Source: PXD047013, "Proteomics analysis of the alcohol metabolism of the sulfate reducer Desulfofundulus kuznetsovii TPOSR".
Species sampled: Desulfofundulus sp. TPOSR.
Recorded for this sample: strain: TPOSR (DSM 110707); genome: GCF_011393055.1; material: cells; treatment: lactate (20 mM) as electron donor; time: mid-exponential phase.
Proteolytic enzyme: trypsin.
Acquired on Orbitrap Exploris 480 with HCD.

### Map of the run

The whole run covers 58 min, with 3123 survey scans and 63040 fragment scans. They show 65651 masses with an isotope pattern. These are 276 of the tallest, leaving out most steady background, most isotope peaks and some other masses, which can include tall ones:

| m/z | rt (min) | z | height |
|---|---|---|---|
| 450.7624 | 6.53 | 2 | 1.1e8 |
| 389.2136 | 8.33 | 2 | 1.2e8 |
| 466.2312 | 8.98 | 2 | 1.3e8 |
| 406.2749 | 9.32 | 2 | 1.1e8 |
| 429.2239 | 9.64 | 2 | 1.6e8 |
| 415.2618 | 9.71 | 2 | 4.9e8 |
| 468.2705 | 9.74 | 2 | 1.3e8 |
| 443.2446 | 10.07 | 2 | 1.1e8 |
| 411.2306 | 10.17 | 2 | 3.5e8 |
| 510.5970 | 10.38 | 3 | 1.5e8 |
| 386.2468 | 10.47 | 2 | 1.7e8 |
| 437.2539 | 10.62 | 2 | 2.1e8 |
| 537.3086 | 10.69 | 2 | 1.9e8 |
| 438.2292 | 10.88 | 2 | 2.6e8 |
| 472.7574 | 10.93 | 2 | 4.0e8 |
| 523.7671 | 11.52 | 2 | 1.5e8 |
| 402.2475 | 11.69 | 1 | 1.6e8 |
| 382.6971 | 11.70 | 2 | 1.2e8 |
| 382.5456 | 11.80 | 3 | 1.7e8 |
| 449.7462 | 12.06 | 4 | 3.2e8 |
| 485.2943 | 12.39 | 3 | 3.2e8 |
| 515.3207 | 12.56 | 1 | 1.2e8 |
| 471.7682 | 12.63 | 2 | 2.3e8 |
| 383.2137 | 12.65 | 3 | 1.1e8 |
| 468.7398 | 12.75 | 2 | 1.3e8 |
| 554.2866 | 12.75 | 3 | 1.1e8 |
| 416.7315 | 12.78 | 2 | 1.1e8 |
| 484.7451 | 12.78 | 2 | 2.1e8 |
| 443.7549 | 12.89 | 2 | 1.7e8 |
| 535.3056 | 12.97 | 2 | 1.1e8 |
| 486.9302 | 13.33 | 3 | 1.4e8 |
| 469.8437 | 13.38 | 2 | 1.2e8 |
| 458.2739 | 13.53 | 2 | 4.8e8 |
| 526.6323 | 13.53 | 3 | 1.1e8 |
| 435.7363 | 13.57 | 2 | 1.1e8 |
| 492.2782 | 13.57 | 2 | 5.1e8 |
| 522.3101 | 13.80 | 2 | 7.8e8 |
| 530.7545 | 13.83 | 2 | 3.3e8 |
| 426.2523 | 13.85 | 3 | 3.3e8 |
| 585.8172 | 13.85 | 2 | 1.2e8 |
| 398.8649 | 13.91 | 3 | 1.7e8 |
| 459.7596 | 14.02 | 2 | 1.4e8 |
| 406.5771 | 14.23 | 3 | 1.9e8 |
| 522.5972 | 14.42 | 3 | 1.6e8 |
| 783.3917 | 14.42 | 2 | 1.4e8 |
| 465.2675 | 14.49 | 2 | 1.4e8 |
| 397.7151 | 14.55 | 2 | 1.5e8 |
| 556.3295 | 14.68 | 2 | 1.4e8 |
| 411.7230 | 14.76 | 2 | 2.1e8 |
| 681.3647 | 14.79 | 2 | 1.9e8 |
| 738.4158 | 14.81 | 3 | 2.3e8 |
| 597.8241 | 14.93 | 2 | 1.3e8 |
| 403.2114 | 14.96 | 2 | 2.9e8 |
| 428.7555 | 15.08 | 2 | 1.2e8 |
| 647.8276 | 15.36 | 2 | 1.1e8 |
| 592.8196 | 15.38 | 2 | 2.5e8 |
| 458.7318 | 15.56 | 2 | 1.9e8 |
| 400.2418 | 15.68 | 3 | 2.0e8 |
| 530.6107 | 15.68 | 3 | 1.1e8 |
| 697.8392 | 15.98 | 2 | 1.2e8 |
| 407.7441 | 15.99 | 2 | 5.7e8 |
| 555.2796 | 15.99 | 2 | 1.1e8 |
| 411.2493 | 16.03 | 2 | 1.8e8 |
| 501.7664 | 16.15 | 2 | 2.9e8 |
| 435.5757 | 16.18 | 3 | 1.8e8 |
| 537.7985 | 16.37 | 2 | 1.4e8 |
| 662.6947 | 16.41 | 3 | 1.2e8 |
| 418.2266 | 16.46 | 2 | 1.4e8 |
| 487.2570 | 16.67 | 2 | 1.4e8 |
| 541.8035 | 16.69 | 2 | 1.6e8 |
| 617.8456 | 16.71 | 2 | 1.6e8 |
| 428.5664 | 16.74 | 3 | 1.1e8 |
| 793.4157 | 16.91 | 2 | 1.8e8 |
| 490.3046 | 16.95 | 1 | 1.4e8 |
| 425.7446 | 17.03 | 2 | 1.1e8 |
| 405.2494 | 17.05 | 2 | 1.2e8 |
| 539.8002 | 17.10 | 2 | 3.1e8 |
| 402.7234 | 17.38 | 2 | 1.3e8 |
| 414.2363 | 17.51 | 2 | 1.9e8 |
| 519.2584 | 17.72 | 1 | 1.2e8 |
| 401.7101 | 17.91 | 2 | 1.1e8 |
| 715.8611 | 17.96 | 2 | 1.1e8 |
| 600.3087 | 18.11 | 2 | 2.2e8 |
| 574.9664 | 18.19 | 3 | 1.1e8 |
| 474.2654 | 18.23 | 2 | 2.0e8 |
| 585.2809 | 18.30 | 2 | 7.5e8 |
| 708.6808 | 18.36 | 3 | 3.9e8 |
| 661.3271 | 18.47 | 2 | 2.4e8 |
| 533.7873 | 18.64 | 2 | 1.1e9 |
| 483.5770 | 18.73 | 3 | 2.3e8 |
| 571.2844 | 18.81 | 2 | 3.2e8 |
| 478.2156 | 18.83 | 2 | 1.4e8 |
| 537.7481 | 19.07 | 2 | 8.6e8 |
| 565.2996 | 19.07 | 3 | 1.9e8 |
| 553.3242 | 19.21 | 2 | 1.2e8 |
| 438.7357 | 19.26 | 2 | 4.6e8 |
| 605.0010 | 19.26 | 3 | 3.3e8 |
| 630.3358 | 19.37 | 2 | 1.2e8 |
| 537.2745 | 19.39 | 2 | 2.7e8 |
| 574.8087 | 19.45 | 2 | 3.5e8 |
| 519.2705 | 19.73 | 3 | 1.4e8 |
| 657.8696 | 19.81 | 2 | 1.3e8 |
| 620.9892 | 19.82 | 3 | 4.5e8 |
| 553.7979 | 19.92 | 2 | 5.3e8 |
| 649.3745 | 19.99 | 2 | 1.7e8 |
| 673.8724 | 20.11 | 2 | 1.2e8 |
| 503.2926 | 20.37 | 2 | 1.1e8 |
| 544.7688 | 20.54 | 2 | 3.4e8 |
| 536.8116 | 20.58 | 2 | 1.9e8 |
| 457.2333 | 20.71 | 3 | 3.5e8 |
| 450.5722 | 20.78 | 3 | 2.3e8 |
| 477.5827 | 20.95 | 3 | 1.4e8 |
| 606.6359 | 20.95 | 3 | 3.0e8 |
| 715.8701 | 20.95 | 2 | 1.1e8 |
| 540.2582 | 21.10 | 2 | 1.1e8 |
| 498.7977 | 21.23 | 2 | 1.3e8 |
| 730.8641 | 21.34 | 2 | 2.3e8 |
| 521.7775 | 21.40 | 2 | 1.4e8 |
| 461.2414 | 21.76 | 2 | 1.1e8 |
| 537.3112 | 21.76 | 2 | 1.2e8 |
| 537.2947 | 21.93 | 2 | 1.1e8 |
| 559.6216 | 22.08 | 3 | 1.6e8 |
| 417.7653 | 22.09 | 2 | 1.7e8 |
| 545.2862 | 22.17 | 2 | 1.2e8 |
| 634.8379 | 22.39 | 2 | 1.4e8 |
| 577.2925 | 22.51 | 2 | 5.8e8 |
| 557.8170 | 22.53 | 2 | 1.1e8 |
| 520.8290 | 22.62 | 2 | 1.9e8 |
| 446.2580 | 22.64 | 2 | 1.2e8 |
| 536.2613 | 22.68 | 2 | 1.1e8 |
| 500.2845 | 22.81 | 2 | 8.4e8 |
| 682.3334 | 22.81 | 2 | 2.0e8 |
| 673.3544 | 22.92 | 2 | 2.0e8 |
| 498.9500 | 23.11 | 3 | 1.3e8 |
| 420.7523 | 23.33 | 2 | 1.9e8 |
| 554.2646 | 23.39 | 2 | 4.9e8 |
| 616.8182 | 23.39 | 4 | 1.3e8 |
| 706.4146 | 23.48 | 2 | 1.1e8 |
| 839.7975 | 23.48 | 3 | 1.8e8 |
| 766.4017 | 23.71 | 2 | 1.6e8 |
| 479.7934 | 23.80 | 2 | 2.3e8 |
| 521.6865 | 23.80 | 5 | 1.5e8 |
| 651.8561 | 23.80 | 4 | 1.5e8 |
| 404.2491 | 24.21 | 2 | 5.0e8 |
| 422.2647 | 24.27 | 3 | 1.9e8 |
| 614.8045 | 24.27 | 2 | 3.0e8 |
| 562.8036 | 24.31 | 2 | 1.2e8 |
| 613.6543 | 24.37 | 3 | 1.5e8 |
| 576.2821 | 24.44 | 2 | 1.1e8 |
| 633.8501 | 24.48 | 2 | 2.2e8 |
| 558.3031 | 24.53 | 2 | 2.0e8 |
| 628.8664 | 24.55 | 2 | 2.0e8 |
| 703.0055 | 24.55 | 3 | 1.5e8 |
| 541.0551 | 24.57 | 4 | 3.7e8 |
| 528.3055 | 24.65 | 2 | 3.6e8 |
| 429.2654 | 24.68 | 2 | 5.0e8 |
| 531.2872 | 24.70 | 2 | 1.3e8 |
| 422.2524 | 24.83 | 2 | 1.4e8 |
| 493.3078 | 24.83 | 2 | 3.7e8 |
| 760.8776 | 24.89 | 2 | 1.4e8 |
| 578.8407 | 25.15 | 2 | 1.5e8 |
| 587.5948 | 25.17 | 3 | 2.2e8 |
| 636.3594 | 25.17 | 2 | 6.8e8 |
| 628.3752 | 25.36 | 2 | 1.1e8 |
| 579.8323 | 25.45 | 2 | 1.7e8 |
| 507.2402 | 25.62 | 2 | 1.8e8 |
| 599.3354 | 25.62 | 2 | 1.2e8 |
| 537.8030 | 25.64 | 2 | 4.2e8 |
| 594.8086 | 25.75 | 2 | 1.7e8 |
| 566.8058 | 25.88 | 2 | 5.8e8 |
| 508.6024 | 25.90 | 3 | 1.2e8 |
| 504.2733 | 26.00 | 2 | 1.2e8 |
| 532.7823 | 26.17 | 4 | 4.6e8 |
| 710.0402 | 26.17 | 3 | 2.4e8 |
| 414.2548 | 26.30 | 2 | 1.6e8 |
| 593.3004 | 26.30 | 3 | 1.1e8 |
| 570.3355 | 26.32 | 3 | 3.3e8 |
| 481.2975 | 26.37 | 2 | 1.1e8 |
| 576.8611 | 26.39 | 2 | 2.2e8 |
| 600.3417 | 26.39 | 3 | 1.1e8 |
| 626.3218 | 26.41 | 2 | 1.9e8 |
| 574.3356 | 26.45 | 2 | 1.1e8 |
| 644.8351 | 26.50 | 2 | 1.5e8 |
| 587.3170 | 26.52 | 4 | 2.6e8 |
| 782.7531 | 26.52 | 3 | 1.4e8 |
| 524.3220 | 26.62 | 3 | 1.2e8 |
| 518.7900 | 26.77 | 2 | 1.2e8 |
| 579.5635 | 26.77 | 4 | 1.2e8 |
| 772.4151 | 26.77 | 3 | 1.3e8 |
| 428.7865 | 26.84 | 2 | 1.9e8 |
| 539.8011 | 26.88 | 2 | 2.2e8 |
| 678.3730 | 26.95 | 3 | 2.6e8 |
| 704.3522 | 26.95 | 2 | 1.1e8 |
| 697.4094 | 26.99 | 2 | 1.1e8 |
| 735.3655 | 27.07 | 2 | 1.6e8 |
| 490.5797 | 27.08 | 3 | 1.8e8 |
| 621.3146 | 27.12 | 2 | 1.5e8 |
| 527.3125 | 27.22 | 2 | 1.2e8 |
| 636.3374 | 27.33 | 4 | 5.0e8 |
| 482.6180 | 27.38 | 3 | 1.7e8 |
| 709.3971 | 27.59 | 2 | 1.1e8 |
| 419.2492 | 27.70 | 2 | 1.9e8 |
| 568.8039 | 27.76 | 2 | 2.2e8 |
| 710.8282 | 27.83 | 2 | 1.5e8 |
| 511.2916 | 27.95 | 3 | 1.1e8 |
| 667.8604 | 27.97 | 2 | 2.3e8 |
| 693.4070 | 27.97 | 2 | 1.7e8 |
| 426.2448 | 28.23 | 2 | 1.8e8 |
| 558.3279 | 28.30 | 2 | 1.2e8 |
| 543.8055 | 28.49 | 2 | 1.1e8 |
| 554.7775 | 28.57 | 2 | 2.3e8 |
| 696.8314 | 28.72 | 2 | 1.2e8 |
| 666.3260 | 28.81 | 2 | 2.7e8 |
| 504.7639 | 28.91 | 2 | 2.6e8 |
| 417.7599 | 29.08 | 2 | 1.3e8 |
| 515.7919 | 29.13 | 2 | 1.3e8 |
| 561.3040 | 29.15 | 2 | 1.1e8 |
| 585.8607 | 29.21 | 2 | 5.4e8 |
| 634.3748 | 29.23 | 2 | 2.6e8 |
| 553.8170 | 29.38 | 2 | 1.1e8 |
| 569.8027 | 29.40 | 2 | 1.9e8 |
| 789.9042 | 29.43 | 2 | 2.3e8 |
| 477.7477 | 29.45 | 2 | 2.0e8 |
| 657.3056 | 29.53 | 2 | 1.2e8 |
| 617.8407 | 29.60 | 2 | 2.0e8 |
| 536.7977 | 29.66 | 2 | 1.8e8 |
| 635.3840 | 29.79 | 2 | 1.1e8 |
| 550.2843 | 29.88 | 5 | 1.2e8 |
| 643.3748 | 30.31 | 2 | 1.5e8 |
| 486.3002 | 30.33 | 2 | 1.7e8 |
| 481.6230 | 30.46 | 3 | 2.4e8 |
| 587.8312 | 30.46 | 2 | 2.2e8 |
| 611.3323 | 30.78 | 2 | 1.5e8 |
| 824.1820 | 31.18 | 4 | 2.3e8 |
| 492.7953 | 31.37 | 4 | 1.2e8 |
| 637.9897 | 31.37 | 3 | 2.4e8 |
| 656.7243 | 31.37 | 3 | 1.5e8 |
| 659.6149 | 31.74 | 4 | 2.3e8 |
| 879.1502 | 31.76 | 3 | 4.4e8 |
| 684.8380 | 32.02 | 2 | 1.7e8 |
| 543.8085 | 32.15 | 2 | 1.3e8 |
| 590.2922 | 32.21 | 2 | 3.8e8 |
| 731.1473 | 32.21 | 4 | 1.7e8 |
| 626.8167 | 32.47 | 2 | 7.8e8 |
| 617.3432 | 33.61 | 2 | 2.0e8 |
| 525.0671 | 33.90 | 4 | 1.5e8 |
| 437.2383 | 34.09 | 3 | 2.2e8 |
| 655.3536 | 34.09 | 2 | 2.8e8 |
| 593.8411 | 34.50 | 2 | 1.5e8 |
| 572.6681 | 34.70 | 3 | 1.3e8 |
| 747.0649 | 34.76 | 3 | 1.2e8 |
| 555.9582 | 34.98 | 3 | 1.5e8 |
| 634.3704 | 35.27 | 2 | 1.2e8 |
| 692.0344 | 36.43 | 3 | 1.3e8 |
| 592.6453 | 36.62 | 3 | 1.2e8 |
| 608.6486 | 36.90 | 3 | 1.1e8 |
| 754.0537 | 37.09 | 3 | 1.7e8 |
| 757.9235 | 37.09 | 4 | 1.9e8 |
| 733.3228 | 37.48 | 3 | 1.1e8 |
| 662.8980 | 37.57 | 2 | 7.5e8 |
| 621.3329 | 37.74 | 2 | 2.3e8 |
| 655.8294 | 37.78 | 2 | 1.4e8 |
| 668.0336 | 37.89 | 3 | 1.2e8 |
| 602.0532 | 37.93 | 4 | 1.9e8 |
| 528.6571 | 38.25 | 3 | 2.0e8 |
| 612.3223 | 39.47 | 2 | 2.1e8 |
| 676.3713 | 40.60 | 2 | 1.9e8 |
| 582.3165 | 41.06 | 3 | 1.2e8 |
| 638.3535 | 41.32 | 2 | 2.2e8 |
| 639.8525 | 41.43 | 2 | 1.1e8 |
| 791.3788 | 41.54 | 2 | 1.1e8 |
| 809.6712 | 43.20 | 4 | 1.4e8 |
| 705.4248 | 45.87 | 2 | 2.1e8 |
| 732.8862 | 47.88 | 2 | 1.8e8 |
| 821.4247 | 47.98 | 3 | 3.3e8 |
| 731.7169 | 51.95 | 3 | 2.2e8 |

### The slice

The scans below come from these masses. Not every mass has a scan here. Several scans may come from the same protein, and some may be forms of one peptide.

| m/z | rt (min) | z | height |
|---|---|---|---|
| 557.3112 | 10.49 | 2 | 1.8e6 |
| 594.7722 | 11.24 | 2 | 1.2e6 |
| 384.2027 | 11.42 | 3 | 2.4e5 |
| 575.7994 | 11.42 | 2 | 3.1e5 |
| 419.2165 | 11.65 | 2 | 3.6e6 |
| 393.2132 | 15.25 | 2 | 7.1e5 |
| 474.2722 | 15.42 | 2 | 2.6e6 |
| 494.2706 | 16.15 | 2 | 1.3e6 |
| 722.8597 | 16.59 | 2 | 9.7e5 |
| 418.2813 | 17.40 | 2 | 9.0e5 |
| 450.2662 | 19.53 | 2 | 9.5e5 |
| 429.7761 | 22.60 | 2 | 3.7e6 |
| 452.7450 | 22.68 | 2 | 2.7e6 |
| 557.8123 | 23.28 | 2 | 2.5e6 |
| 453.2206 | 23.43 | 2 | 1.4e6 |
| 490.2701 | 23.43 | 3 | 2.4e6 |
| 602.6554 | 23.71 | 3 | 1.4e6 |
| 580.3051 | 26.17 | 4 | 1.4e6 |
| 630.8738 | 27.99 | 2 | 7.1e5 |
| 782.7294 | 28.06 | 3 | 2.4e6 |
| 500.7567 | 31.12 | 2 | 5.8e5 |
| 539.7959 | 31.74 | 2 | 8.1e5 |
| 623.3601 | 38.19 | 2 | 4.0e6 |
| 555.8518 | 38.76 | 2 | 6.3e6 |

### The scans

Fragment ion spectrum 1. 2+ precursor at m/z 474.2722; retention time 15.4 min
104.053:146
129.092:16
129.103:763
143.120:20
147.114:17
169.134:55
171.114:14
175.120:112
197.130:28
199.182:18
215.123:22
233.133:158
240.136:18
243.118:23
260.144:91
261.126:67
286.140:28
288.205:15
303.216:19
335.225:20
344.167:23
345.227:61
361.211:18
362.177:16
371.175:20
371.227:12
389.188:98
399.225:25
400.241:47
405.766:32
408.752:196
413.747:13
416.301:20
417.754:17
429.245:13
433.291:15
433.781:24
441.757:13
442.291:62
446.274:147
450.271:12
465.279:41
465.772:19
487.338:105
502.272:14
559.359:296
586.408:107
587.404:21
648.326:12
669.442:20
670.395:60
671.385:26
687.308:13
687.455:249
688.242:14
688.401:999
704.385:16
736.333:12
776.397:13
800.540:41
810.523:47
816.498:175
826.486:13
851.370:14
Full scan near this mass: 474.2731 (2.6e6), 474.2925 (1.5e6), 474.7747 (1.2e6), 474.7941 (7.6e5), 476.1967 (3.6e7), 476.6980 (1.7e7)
Ions assigned: y1 175.120, y2 288.205, y3 345.227, y4 446.274, y5 559.359, y6 688.401, y7 816.498, y7 2+ 408.752, b2 260.144, b3 389.188, b4 502.272, y4-NH3 429.245, y6-H2O 670.395, y7-NH3 2+ 400.241, b2-NH3 243.118, b3-H2O 371.175, internal-GI-CO 143.120, internal-GI 171.114, imm M 104.053
Leading candidate: MKELTGIR [confident]
Protein: Uncharacterized protein YPO0396 (SAMN02745219_02383, A0A1M6INZ1, Desulfofundulus thermosubterraneus)
Likely also present: M(ox)LTVAIKR [z=2] - b2 261.126, y2 303.216, b3 362.177, y3 416.301, y4 487.338, y5 586.408, y6 687.455, y7 800.540

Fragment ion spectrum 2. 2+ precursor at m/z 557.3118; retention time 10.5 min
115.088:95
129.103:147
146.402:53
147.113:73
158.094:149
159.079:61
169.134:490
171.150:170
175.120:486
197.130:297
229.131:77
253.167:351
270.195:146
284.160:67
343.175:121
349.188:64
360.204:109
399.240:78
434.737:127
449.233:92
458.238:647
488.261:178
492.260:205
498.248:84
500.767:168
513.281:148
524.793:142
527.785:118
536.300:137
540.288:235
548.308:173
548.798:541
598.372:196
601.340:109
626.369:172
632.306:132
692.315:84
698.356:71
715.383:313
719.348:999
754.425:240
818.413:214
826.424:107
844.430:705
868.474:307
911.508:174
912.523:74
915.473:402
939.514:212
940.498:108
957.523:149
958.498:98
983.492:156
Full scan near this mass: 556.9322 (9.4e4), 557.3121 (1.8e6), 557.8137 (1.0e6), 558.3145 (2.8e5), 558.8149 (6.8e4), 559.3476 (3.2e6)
Ions assigned: y1 175.120, y3 360.204, y4 488.261, y5 601.340, y6 715.383, y7 844.430, y8 2+ 500.767, b2 270.195, b3 399.240, b4 513.281, b5 626.369, b6 754.425, b7 868.474, b7 2+ 434.737, b8 939.514, y1-NH3 158.094, y2-NH3 229.131, y3-NH3 343.175, y6-NH3 698.356, y7-H2O 826.424, y8-NH3 983.492, y8-NH3 2+ 492.260, b2-NH3 253.167, a5 598.372, a8 911.508, precursor-H2O 2+ 548.308, precursor-NH3 2+ 548.798
Leading candidate: LRENIQNAR [confident]
Protein: Uncharacterized protein YPO0396 (SAMN02745219_02383, A0A1M6INZ1, Desulfofundulus thermosubterraneus)

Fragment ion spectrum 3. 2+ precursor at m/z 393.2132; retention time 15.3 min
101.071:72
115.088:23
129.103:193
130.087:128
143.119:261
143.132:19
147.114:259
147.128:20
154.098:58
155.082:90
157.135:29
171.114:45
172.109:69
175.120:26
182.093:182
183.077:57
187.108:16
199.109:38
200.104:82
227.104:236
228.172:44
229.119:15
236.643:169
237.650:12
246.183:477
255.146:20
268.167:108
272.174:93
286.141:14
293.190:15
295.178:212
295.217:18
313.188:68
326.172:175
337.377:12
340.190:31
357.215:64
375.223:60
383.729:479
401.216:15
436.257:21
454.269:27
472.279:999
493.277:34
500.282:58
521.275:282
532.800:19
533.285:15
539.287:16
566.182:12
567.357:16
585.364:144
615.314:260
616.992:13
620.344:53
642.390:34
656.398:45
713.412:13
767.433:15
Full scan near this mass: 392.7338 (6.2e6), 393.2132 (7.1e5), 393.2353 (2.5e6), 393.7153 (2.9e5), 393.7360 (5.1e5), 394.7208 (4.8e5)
Ions assigned: y1 175.120, y2 272.174, y3 401.216, y4 500.282, y5 615.314, b2 171.114, b3 286.141, y2-NH3 255.146, a2 143.119
Leading candidate: GIDVEPR [fairly confident]
Protein: Uncharacterized protein YPO0396 (SAMN02745219_02383, A0A1M6INZ1, Desulfofundulus thermosubterraneus)

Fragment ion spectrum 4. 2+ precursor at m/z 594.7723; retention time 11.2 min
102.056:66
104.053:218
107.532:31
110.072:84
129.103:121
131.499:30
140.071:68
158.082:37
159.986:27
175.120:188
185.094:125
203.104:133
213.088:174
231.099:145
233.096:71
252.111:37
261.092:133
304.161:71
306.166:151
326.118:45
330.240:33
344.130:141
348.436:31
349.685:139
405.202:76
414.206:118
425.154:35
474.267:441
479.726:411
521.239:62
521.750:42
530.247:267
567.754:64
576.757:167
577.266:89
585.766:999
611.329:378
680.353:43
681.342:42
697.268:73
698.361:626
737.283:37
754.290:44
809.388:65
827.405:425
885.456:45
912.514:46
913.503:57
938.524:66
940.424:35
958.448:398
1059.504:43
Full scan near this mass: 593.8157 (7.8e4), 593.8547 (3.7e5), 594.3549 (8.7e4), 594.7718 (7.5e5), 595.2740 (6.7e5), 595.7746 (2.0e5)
Ions assigned: y1 175.120, y2 304.161, y4 474.267, y5 611.329, y5 2+ 306.166, y6 698.361, y6 2+ 349.685, y7 827.405, y7 2+ 414.206, y8 958.448, y8 2+ 479.726, y9 1059.504, y9 2+ 530.247, b2 231.099, y6-H2O 680.353, y6-NH3 681.342, y7-H2O 809.388, y7-H2O 2+ 405.202, y8-H2O 940.424, y9-H2O 2+ 521.239, b2-H2O 213.088, b3-H2O 344.130, b6-H2O 697.268, b7-H2O 754.290, a1 102.056, a2 203.104, precursor-H2O 2+ 585.766, internal-TM 233.096, internal-ME 261.092, imm M 104.053, imm H 110.072
Leading candidate: ETMESHGIER [confident]
Protein: Diguanylate cyclase (GGDEF) domain-containing protein (SAMN02745219_02483, A0A1M6J154, Desulfofundulus thermosubterraneus)

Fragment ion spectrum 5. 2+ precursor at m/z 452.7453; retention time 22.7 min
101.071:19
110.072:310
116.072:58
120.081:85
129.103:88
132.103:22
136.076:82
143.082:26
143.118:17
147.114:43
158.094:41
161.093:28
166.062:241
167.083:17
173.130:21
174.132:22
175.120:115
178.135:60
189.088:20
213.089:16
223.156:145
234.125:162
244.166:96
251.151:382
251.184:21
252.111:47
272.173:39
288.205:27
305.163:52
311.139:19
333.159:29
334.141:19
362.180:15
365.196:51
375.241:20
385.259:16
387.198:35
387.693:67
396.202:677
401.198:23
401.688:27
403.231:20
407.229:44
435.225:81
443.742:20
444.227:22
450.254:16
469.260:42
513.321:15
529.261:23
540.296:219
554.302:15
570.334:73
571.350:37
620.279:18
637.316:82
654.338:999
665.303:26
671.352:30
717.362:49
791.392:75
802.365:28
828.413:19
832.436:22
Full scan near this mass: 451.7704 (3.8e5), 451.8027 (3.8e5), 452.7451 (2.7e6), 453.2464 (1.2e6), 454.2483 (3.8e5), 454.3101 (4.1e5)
Ions assigned: y1 175.120, y3 469.260, y4 540.296, y5 654.338, y6 791.392, y6 2+ 396.202, b2 251.151, b3 365.196, y1-NH3 158.094, y2-NH3 305.163, y5-NH3 637.316, y6-NH3 2+ 387.693, a2 223.156, precursor-H2O 2+ 443.742, precursor-NH3 2+ 444.227, internal-HN 252.111, internal-NAF 333.159, imm H 110.072, imm F 120.081
Leading candidate: LHNAFFR [confident]
Protein: Biotin carboxylase (SAMN02745219_01776, A0A1M6GLE0, Desulfofundulus thermosubterraneus)

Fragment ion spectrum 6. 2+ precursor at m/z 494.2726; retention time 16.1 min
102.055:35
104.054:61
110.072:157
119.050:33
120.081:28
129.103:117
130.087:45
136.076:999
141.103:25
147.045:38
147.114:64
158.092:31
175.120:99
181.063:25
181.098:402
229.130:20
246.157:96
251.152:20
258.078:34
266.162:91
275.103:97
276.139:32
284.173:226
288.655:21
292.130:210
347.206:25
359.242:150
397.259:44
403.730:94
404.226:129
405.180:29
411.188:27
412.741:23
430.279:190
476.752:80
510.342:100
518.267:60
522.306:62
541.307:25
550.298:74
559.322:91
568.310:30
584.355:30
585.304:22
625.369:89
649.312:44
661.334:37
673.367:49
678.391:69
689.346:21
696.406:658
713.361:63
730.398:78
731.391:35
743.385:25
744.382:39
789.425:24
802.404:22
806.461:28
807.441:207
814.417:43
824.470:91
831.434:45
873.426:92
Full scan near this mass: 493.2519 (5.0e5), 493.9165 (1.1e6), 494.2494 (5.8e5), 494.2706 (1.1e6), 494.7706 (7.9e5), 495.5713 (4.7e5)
Ions assigned: y1 147.114, y2 284.173, y3 397.259, y4 510.342, y5 625.369, y6 696.406, y7 824.470, y7 2+ 412.741, b2 292.130, y1-H2O 129.103, y1-NH3 130.087, y2-H2O 266.162, y6-H2O 678.391, y7-H2O 806.461, y7-NH3 807.441, y7-H2O 2+ 403.730, y7-NH3 2+ 404.226, b2-NH3 275.103, internal-LH 251.152, imm H 110.072, imm Y 136.076
Leading candidate: YQADLLHK [fairly confident]
Protein: Uncharacterized protein YPO0396 (SAMN02745219_02383, A0A1M6INZ1, Desulfofundulus thermosubterraneus)
Likely also present: M(ox)KELMTGNEAIAR [z=3] - y1 175.120, y2 246.157, b2 276.139, y3 359.242, b3 405.180, y4 430.279, b4 518.267, y5 559.322, b5 649.312, y6 673.367, y8 831.434

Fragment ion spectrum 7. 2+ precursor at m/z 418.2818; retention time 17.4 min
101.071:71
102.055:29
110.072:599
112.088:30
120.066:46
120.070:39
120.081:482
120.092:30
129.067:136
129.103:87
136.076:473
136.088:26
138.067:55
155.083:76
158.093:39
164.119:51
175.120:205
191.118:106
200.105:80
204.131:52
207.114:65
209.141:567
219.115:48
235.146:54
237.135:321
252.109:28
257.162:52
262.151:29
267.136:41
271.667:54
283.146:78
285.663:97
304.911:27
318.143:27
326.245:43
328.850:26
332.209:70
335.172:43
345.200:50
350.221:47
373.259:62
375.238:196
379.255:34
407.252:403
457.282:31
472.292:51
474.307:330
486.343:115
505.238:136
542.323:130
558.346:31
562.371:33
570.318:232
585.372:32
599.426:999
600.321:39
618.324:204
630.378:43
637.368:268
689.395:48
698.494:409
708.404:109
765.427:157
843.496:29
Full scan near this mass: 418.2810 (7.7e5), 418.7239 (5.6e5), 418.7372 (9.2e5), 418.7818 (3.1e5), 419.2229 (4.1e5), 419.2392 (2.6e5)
Ions assigned: y1 175.120, y3 373.259, y4 486.343, y5 599.426, y6 698.494, b2 237.135, b3 350.221, b5 562.371, y1-NH3 158.093, y2-NH3 257.162, b3-H2O 332.209, a2 209.141, internal-VLI 326.245, imm H 110.072, imm R-NH3 112.088
Leading candidate: HVLIVVR [confident]
Protein: Uncharacterized membrane-anchored protein (SAMN02745219_02224, A0A1M6I6V6, Desulfofundulus thermosubterraneus)
Likely also present: AGAYVLSR [z=2] - b2 129.067, b3 200.105, y2 262.151, y3 375.238, y4 474.307, y5 637.368, y6 708.404, y7 765.427

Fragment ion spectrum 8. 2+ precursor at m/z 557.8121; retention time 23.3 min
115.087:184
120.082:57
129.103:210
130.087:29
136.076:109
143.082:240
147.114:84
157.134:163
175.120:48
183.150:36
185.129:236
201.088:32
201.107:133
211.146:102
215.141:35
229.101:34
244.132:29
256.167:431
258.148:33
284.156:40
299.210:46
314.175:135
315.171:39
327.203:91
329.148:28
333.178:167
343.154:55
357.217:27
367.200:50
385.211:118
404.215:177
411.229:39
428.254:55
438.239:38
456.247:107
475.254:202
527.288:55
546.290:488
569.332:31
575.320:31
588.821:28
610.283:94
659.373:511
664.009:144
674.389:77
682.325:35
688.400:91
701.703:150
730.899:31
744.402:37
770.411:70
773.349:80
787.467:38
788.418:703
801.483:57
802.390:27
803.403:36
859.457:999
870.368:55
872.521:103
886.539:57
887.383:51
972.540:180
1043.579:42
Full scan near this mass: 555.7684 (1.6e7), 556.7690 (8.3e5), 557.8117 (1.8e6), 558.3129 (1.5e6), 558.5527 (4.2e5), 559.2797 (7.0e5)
Ions assigned: y1 147.114, y3 333.178, y4 404.215, y5 475.254, y6 546.290, y7 659.373, y8 788.418, y9 859.457, y10 972.540, y11 1043.579, b2 143.082, b3 256.167, b4 327.203, b5 456.247, b6 569.332, y1-H2O 129.103, y1-NH3 130.087, y2-H2O 258.148, y3-H2O 315.171, y8-H2O 770.411, b5-H2O 438.239, a2 115.087, a4 299.210, a5 428.254, internal-AL-CO 157.134, internal-AL 185.129, internal-AE 201.088, internal-LAE 314.175, internal-AAGE 329.148, internal-ALAE 385.211
Leading candidate: AALAEIAAAGEK [confident]
Protein: Endonuclease, Uma2 family (Restriction endonuclease fold) (SAMN02745219_01528, A0A1M6FRU1, Desulfofundulus thermosubterraneus)

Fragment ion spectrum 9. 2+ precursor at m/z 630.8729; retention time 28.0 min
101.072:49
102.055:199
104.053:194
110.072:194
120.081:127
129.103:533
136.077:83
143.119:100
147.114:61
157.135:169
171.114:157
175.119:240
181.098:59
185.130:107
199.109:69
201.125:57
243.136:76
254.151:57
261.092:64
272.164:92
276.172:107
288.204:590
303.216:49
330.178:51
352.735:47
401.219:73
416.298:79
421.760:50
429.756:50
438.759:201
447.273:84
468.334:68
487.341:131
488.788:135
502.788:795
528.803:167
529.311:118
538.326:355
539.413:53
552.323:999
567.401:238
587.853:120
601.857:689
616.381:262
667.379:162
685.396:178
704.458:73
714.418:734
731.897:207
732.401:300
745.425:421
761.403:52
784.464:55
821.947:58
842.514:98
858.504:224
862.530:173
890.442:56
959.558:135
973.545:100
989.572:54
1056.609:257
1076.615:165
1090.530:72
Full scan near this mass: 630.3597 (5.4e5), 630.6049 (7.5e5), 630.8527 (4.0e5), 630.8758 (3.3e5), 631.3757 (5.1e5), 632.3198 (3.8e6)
Ions assigned: y1 175.119, y2 288.204, y6 714.418, y7 842.514, y7 2+ 421.760, y8 989.572, y9 1076.615, b2 185.130, b3 272.164, b8 858.504, b8 2+ 429.756, b9 973.545, b3-H2O 254.151, b4-H2O 401.219, b5-H2O 529.311, a2 157.135, imm F 120.081
Leading candidate: AISFKPITDIR [confident]
Protein: Uncharacterized protein YPO0396 (SAMN02745219_02383, A0A1M6INZ1, Desulfofundulus thermosubterraneus)
Likely also present: RVIVVHGDQVVMEPTLEEALKR [z=4] - y2 303.216, y3 416.298, b4 468.334, y4 487.341, b5 567.401, y5 616.381, b6 704.458, y6 745.425, y8 959.558, y9 1056.609

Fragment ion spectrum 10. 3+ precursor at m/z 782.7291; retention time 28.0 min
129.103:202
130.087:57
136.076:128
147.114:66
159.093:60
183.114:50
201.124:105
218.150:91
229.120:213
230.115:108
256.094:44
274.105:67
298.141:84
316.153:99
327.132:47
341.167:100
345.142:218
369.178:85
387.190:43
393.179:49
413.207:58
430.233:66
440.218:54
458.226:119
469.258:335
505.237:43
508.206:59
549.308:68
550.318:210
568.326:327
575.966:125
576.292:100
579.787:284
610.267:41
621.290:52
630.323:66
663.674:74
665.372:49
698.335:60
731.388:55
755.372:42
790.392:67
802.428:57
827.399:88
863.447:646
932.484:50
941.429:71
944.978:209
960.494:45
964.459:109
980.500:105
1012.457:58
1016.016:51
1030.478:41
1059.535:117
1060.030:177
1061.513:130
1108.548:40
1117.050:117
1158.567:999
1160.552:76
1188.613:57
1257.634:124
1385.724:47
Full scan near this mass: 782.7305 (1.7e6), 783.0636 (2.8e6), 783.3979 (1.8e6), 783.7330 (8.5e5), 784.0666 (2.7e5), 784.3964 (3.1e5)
Ions assigned: y1 147.114, y2 218.150, y5 549.308, y7 827.399, y8 964.459, y9 1061.513, y10 1158.567, y10 2+ 579.787, y11 1257.634, y12 1385.724, y15 2+ 863.447, y16 2+ 944.978, y17 2+ 980.500, y18 2+ 1016.016, y19 2+ 1059.535, y20 2+ 1117.050, b2 229.120, b3 316.153, b4 387.190, b5 458.226, b6 621.290, b11 1188.613, y1-H2O 129.103, y1-NH3 130.087, b3-H2O 298.141, b4-H2O 369.178, b5-H2O 440.218, a2 201.124, a5 430.233, internal-SAA 230.115, internal-DSA-H2O 256.094, internal-DSA 274.105, internal-DSAA 345.142, internal-SAAY 393.179, internal-PGWK 469.258, internal-PGWKV 568.326, internal-PPHYD 610.267, imm Y 136.076, imm W 159.093, y19 2+ iso1 1060.030
Leading candidate: LDSAAYPGWKVPPHYDSMIAK [confident]
Protein: Biotin carboxylase (SAMN02745219_01776, A0A1M6GLE0, Desulfofundulus thermosubterraneus)

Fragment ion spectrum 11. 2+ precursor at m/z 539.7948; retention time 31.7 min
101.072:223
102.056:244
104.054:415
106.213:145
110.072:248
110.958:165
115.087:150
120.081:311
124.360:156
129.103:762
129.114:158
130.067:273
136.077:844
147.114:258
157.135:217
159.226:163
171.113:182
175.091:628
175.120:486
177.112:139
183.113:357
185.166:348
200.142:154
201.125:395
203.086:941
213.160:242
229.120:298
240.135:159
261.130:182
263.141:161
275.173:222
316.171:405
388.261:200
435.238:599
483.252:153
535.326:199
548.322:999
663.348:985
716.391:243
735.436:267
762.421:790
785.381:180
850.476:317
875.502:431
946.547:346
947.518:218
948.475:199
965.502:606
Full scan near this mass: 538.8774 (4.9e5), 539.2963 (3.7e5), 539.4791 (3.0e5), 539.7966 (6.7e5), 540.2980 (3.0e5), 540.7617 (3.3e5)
Ions assigned: y1 147.114, y3 275.173, y4 388.261, y5 535.326, y7 735.436, y8 850.476, y9 965.502, y9 2+ 483.252, b2 229.120, y1-H2O 129.103, y9-NH3 948.475, a2 201.125, imm F 120.081
Leading candidate: LDDSLFLAGK [fairly confident]
Protein: Uncharacterized protein YPO0396 (SAMN02745219_02383, A0A1M6INZ1, Desulfofundulus thermosubterraneus)

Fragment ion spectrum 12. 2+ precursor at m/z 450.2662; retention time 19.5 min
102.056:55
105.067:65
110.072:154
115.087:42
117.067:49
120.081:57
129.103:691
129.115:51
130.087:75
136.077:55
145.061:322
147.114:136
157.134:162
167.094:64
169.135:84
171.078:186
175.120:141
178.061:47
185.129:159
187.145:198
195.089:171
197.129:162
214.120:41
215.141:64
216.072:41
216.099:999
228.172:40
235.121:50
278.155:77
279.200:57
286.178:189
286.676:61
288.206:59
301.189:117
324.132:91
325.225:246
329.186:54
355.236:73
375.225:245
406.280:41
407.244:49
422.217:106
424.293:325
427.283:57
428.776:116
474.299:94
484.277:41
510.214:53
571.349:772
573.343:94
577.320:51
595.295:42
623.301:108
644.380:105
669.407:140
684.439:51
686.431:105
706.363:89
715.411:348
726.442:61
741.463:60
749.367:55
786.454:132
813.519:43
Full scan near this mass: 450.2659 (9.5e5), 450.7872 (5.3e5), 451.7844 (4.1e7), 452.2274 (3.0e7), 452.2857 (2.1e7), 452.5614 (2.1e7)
Ions assigned: y3 375.225, y4 474.299, y5 571.349, y5 2+ 286.178, y6 684.439, b2 145.061, b3 216.099, b4 329.186, a2 117.067, a4 301.189, internal-PVK 325.225, internal-PVKV 424.293, imm E 102.056
Leading candidate: SGALPVKVE [confident]
Protein: Protein translocase subunit SecD (secD, A0A1M6H7R8, Desulfofundulus thermosubterraneus)

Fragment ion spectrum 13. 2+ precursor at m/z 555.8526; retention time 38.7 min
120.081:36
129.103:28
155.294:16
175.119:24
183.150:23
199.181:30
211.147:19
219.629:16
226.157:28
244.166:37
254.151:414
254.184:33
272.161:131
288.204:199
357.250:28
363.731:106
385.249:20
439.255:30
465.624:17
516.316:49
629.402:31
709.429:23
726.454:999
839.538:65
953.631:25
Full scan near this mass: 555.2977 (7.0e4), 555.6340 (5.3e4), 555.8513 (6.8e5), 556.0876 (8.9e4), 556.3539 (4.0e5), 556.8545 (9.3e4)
Ions assigned: y1 175.119, y6 2+ 363.731, b4 385.249, b7 726.454, b8 839.538, y6-NH3 709.429, a2 199.181, internal-IP-CO 183.150, internal-IP 211.147
Leading candidate: LLSALEVIPR [leaning]
Protein: Hydantoinase B/oxoprolinase family protein (GFC01_05755, A0A6N7IP60, Desulfofundulus thermobenzoicus), if the peptide is right

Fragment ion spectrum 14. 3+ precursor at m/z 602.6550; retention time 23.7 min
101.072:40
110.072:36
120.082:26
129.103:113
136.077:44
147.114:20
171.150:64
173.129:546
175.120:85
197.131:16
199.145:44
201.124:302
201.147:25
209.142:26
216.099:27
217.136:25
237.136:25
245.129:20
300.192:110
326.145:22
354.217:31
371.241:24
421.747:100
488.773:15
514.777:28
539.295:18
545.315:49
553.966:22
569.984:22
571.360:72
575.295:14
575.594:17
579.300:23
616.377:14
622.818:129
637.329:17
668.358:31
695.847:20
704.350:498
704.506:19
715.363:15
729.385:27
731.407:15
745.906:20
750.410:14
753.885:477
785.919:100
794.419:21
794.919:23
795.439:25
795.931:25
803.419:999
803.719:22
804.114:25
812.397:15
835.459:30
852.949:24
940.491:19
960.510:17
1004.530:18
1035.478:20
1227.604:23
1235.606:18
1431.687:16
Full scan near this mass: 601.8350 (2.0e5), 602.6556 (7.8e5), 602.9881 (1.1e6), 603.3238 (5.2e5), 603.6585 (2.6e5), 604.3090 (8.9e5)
Ions assigned: y1 175.120, y3 371.241, y5 571.360, y7 2+ 421.747, y9 2+ 514.777, y10 2+ 579.300, y11 2+ 622.818, y12 2+ 704.350, y13 2+ 753.885, y14 2+ 803.419, y15 2+ 852.949, b2 201.124, b3 300.192, b11 1235.606, y3-NH3 354.217, y8-NH3 940.491, y11-NH3 1227.604, y14-H2O 2+ 794.419, a2 173.129, internal-VV-CO 171.150, internal-PV 197.131, internal-VV 199.145, imm Y 136.077, y14-H2O 2+ iso1 794.919
Leading candidate: TVVVYSEADRDSLPVR [confident]
Protein: Biotin carboxylase (SAMN02745219_01776, A0A1M6GLE0, Desulfofundulus thermosubterraneus)

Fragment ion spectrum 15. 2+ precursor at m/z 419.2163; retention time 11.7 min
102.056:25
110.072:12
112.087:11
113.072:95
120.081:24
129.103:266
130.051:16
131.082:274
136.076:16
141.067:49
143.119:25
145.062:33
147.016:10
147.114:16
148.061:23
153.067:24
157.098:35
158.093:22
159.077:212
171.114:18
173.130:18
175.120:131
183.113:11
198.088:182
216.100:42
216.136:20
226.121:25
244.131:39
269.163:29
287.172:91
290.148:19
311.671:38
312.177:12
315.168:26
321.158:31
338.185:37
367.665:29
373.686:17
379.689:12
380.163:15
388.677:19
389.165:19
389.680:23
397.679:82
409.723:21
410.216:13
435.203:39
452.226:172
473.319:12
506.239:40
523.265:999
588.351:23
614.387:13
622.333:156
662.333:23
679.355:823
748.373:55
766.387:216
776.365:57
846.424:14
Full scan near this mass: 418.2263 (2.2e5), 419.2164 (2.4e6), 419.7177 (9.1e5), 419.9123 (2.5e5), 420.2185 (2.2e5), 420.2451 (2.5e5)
Ions assigned: y1 175.120, y2 338.185, y3 452.226, y4 523.265, y5 622.333, y5 2+ 311.671, y6 679.355, y7 766.387, b2 159.077, b3 216.100, b4 315.168, y1-NH3 158.093, y2-NH3 321.158, y3-NH3 435.203, y4-NH3 506.239, y6-NH3 662.333, y7-H2O 748.373, b2-H2O 141.067, b3-H2O 198.088, a2 131.082, a4 287.172, internal-GV-CO 129.103, internal-VA-CO 143.119, internal-SG 145.062, internal-GV 157.098, internal-VA 171.114, internal-SGV-H2O 226.121, internal-SGV 244.131, imm R-NH3 112.087, imm Y 136.076
Leading candidate: ASGVANYR [confident]
Protein: siroheme decarboxylase (SAMN02745219_03073, A0A1M6L7M8, Desulfofundulus thermosubterraneus)

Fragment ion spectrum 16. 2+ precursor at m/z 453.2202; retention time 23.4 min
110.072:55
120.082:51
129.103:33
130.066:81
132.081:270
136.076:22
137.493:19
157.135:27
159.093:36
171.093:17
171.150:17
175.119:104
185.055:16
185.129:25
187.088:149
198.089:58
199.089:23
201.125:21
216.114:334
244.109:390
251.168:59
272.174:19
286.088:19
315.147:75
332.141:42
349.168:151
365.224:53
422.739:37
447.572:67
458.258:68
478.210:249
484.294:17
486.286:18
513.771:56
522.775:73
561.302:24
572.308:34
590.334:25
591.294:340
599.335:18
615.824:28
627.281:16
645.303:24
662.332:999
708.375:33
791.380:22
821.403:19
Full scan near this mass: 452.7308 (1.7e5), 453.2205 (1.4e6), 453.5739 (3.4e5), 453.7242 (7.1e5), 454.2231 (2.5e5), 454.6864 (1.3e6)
Ions assigned: y1 175.119, y2 349.168, y3 478.210, y4 591.294, y5 662.332, b2 244.109, b3 315.147, y2-NH3 332.141, y5-NH3 645.303, a2 216.114, internal-AI-CO 157.135, internal-AI 185.129, imm W 159.093
Leading candidate: GWAIEC(pam)R [confident]
Protein: Biotin carboxylase (SAMN02745219_01776, A0A1M6GLE0, Desulfofundulus thermosubterraneus)

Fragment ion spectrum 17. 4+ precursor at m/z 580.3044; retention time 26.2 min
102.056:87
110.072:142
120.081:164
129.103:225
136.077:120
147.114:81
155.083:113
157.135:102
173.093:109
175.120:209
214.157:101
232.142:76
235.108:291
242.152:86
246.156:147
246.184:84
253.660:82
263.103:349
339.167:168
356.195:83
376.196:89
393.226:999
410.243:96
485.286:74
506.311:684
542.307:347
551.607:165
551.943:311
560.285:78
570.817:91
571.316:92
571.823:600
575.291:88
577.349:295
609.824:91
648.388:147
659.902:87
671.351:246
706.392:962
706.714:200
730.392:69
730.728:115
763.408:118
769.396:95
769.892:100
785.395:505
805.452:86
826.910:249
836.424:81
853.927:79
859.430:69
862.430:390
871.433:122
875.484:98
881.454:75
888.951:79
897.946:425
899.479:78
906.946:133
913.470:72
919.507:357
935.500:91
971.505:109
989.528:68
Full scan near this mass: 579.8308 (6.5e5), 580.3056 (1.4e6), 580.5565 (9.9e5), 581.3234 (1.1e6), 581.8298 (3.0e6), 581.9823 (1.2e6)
Ions assigned: y1 175.120, y2 246.156, y3 393.226, y4 506.311, y4 2+ 253.660, y5 577.349, y6 648.388, y7 763.408, y9 935.500, y19 3+ 706.714, y20 3+ 730.392, b16 2+ 871.433, b17 2+ 906.946, y3-NH3 376.196, b9-H2O 971.505, b14-H2O 2+ 769.396, b14-NH3 2+ 769.892, b15-H2O 2+ 826.910, b16-H2O 2+ 862.430, b17-H2O 2+ 897.946, a1 102.056, a2 173.093, imm H 110.072, imm F 120.081, imm Y 136.077, y20 3+ iso1 730.728
Leading candidate: EAGADRYLLKHETADAALFAR [confident]
Protein: Iron-only hydrogenase maturation protein HydE (SAMN02745219_01260, A0A1M6ENJ0, Desulfofundulus thermosubterraneus)
Likely also present: DFLNEGGPVGR [z=2] - y2 232.142, b2 263.103, y5 485.286, y6 542.307, y7 671.351, y8 785.395

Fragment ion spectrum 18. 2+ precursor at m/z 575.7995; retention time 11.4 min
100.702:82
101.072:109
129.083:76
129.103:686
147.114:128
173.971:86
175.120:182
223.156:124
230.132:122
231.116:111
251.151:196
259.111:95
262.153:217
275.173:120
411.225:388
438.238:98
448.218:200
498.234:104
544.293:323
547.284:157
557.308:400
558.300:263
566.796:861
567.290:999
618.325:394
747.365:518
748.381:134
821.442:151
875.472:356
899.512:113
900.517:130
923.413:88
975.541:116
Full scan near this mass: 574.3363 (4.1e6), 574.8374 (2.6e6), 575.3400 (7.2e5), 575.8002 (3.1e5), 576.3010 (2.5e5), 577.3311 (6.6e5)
Ions assigned: y1 175.120, y2 262.153, y4 448.218, y5 547.284, y6 618.325, y7 747.365, y8 875.472, y8 2+ 438.238, b2-NH3 259.111, a1 101.072, precursor-H2O 2+ 566.796, precursor-NH3 2+ 567.290
Leading candidate: QFKEAVGESR [confident]
Protein: Uncharacterized protein YPO0396 (SAMN02745219_02383, A0A1M6INZ1, Desulfofundulus thermosubterraneus)

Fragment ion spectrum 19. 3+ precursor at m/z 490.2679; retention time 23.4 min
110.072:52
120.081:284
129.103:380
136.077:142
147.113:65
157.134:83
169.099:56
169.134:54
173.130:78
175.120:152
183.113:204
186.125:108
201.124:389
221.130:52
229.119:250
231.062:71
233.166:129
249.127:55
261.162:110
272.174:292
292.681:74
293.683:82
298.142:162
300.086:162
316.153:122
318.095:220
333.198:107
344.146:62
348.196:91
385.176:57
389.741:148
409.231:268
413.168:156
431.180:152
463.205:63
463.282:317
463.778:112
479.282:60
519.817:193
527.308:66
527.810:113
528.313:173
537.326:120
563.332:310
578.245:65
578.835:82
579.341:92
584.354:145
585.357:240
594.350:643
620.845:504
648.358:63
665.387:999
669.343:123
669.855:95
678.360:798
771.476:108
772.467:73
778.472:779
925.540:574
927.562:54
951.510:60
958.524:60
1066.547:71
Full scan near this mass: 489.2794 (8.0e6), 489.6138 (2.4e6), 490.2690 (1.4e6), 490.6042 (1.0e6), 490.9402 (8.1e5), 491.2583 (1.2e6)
Relative to scan 11, the neutral mass is about 390.21 Da heavier. The peaks in common include scan 11's b2. Moved by the same mass, divided by the ion's charge: that scan's y1 to 537.326 (y4 here), y3 to 665.387 (y6 here), y4 to 778.472 (y7 here), y5 to 925.540 (y8 here), y9 2+ to 678.360 (y12 2+ here).
Ions assigned: y1 175.120, y2 272.174, y3 409.231, y4 537.326, y5 594.350, y6 665.387, y6 2+ 333.198, y7 778.472, y7 2+ 389.741, y8 925.540, y9 2+ 519.817, y10 2+ 563.332, y11 2+ 620.845, y12 2+ 678.360, b2 229.119, b3 344.146, b4 431.180, y6-NH3 648.358, y12-NH3 2+ 669.855, b4-H2O 413.168, a2 201.124, a3 316.153, internal-GK 186.125, internal-DD 231.062, internal-LF-CO 233.166, internal-LF 261.162, internal-DDS-H2O 300.086, internal-DDS 318.095, internal-SLF 348.196, imm H 110.072, imm F 120.081
Leading candidate: LDDSLFLAGKHPR [fairly confident]
Protein: Uncharacterized protein YPO0396 (SAMN02745219_02383, A0A1M6INZ1, Desulfofundulus thermosubterraneus)

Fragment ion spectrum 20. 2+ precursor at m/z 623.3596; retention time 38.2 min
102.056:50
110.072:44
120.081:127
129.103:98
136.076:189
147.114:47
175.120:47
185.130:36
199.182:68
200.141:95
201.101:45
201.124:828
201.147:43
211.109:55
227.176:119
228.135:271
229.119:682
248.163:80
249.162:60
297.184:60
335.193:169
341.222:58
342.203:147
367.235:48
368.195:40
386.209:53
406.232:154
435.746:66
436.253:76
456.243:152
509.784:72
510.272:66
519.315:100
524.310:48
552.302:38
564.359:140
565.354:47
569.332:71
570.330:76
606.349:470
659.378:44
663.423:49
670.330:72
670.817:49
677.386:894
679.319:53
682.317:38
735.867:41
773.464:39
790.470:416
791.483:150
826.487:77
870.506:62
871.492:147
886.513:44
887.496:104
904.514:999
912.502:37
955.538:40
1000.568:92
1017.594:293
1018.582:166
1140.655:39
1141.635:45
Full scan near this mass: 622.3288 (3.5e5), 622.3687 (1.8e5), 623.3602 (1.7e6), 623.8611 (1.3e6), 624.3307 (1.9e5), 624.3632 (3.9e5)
Ions assigned: y1 147.114, y2 248.163, y3 335.193, y4 406.232, y5 519.315, y6 606.349, y7 677.386, y8 790.470, y9 904.514, y10 1017.594, b2 229.119, b3 342.203, b4 456.243, b5 569.332, y1-H2O 129.103, y7-H2O 659.378, y10-NH3 1000.568, b2-H2O 211.109, b5-NH3 552.302, a2 201.124, internal-LA 185.130, internal-LI-CO 199.182, internal-IN-CO 200.141, internal-LI 227.176, internal-IN 228.135, internal-LIN 341.222
Leading candidate: DLINLASLASTK [confident]
Protein: Diguanylate cyclase (GGDEF) domain-containing protein (SAMN02745219_02483, A0A1M6J154, Desulfofundulus thermosubterraneus)

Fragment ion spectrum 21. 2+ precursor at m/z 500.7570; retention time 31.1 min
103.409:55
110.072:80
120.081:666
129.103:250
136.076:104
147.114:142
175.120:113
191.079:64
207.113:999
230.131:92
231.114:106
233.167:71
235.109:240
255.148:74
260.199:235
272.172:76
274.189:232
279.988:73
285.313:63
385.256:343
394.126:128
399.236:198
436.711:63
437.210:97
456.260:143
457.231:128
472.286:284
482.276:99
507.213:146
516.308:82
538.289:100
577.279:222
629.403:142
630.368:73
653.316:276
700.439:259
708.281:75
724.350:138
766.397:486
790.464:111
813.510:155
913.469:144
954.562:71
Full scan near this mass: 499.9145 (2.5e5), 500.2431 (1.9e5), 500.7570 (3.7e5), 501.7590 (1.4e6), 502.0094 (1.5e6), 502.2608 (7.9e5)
Ions assigned: y1 147.114, y2 260.199, y4 538.289, y5 653.316, y6 766.397, y7 913.469, y7 2+ 457.231, b2 235.109, y1-H2O 129.103, a2 207.113, internal-DYD 394.126, internal-LDYD 507.213, imm F 120.081, imm Y 136.076
Leading candidate: SFLDYDIK [confident]
Protein: Uncharacterized protein YPO0396 (SAMN02745219_02383, A0A1M6INZ1, Desulfofundulus thermosubterraneus)

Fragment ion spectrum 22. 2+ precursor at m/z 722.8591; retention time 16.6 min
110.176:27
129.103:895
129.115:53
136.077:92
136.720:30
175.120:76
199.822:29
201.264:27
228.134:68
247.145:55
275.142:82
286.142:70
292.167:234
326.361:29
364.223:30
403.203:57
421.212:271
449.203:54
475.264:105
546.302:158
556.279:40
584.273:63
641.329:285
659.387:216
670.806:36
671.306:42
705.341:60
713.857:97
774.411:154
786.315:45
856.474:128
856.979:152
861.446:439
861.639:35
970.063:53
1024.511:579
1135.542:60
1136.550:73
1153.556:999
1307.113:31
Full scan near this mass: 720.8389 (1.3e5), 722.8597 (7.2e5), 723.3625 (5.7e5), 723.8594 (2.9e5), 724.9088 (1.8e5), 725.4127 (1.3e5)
Ions assigned: y1 175.120, y4 475.264, y5 546.302, y6 659.387, y7 774.411, y8 861.446, y9 1024.511, y10 1153.556, y11 2+ 641.329, b2 292.167, b3 421.212, b4 584.273, b5 671.306, y10-H2O 1135.542, b2-NH3 275.142, b3-H2O 403.203, a4 556.279, precursor-H2O 2+ 713.857, imm R 129.115, imm Y 136.077, y10-H2O iso1 1136.550
Leading candidate: YKEYSDLAAQTR [confident]
Protein: Uncharacterized protein YPO0396 (SAMN02745219_02383, A0A1M6INZ1, Desulfofundulus thermosubterraneus)

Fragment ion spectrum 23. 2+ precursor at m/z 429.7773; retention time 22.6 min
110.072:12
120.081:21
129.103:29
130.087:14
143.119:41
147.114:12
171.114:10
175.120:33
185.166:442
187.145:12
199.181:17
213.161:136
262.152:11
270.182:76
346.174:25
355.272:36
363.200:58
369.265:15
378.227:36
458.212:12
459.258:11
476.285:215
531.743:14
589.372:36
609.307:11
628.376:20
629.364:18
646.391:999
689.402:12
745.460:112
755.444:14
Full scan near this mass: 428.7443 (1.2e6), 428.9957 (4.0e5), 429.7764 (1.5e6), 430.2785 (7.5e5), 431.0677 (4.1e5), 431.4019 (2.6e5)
Ions assigned: y1 175.120, y2 262.152, y3 363.200, y4 476.285, y5 589.372, y6 646.391, y7 745.460, b2 213.161, b3 270.182, y3-NH3 346.174, y4-NH3 459.258, y6-H2O 628.376, y6-NH3 629.364, a2 185.166, internal-GI-CO 143.119, internal-GI 171.114
Leading candidate: LVGIITSR [confident]
Protein: Diguanylate cyclase (GGDEF) domain-containing protein (SAMN02745219_02483, A0A1M6J154, Desulfofundulus thermosubterraneus)

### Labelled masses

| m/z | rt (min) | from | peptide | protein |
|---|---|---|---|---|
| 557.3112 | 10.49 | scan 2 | LRENIQNAR | Uncharacterized protein YPO0396 (A0A1M6INZ1) |
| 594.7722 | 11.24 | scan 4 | ETMESHGIER | Diguanylate cyclase (GGDEF) domain-containing protein (A0A1M6J154) |
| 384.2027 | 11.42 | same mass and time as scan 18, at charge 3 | QFKEAVGESR | Uncharacterized protein YPO0396 (A0A1M6INZ1) |
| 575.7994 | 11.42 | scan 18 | QFKEAVGESR | Uncharacterized protein YPO0396 (A0A1M6INZ1) |
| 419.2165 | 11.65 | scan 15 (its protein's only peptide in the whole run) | ASGVANYR | siroheme decarboxylase (A0A1M6L7M8) (rests on one peptide) |
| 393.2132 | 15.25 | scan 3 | GIDVEPR | Uncharacterized protein YPO0396 (A0A1M6INZ1) |
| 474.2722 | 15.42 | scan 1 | MKELTGIR | Uncharacterized protein YPO0396 (A0A1M6INZ1) |
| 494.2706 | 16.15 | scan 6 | YQADLLHK | Uncharacterized protein YPO0396 (A0A1M6INZ1) |
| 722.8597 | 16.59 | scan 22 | YKEYSDLAAQTR | Uncharacterized protein YPO0396 (A0A1M6INZ1) |
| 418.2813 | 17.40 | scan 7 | HVLIVVR | Uncharacterized membrane-anchored protein (A0A1M6I6V6) |
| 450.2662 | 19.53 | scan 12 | SGALPVKVE | secD |
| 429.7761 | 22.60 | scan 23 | LVGIITSR | Diguanylate cyclase (GGDEF) domain-containing protein (A0A1M6J154) |
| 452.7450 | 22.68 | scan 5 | LHNAFFR | Biotin carboxylase (A0A1M6GLE0) |
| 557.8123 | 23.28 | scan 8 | AALAEIAAAGEK | Endonuclease, Uma2 family (Restriction endonuclease fold) (A0A1M6FRU1) |
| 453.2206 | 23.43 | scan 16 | GWAIEC(pam)R | Biotin carboxylase (A0A1M6GLE0) |
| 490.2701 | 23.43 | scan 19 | LDDSLFLAGKHPR | Uncharacterized protein YPO0396 (A0A1M6INZ1) |
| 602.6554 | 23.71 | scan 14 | TVVVYSEADRDSLPVR | Biotin carboxylase (A0A1M6GLE0) |
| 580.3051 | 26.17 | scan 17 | EAGADRYLLKHETADAALFAR | Iron-only hydrogenase maturation protein HydE (A0A1M6ENJ0) |
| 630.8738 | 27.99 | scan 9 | AISFKPITDIR | Uncharacterized protein YPO0396 (A0A1M6INZ1) |
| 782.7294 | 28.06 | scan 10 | LDSAAYPGWKVPPHYDSMIAK | Biotin carboxylase (A0A1M6GLE0) |
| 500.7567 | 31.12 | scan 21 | SFLDYDIK | Uncharacterized protein YPO0396 (A0A1M6INZ1) |
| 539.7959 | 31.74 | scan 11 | LDDSLFLAGK | Uncharacterized protein YPO0396 (A0A1M6INZ1) |
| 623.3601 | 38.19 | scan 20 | DLINLASLASTK | Diguanylate cyclase (GGDEF) domain-containing protein (A0A1M6J154) |
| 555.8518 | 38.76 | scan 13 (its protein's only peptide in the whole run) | LLSALEVIPR (uncertain) | Hydantoinase B/oxoprolinase family protein (A0A6N7IP60), if the peptide is right (rests on one peptide) |

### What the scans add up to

- Scans 1, 2, 3, 6, 9, 11, 18, 19, 21 and 22: 10 peptides of Uncharacterized protein YPO0396 (SAMN02745219_02383, A0A1M6INZ1, Desulfofundulus thermosubterraneus). These scans cover residues 1-8, 136-148, 171-178, 193-203, 228-239, 495-501, 891-899, 988-995 and 1110-1119 of its 1128 residues.
- Scans 4, 20 and 23: 3 peptides of Diguanylate cyclase (GGDEF) domain-containing protein (SAMN02745219_02483, A0A1M6J154, Desulfofundulus thermosubterraneus). These scans cover residues 44-51, 84-93 and 256-267 of its 287 residues.
- Scans 5, 10, 14 and 16: 4 peptides of Biotin carboxylase (SAMN02745219_01776, A0A1M6GLE0, Desulfofundulus thermosubterraneus). These scans cover residues 28-43, 332-338, 368-388 and 426-432 of its 448 residues.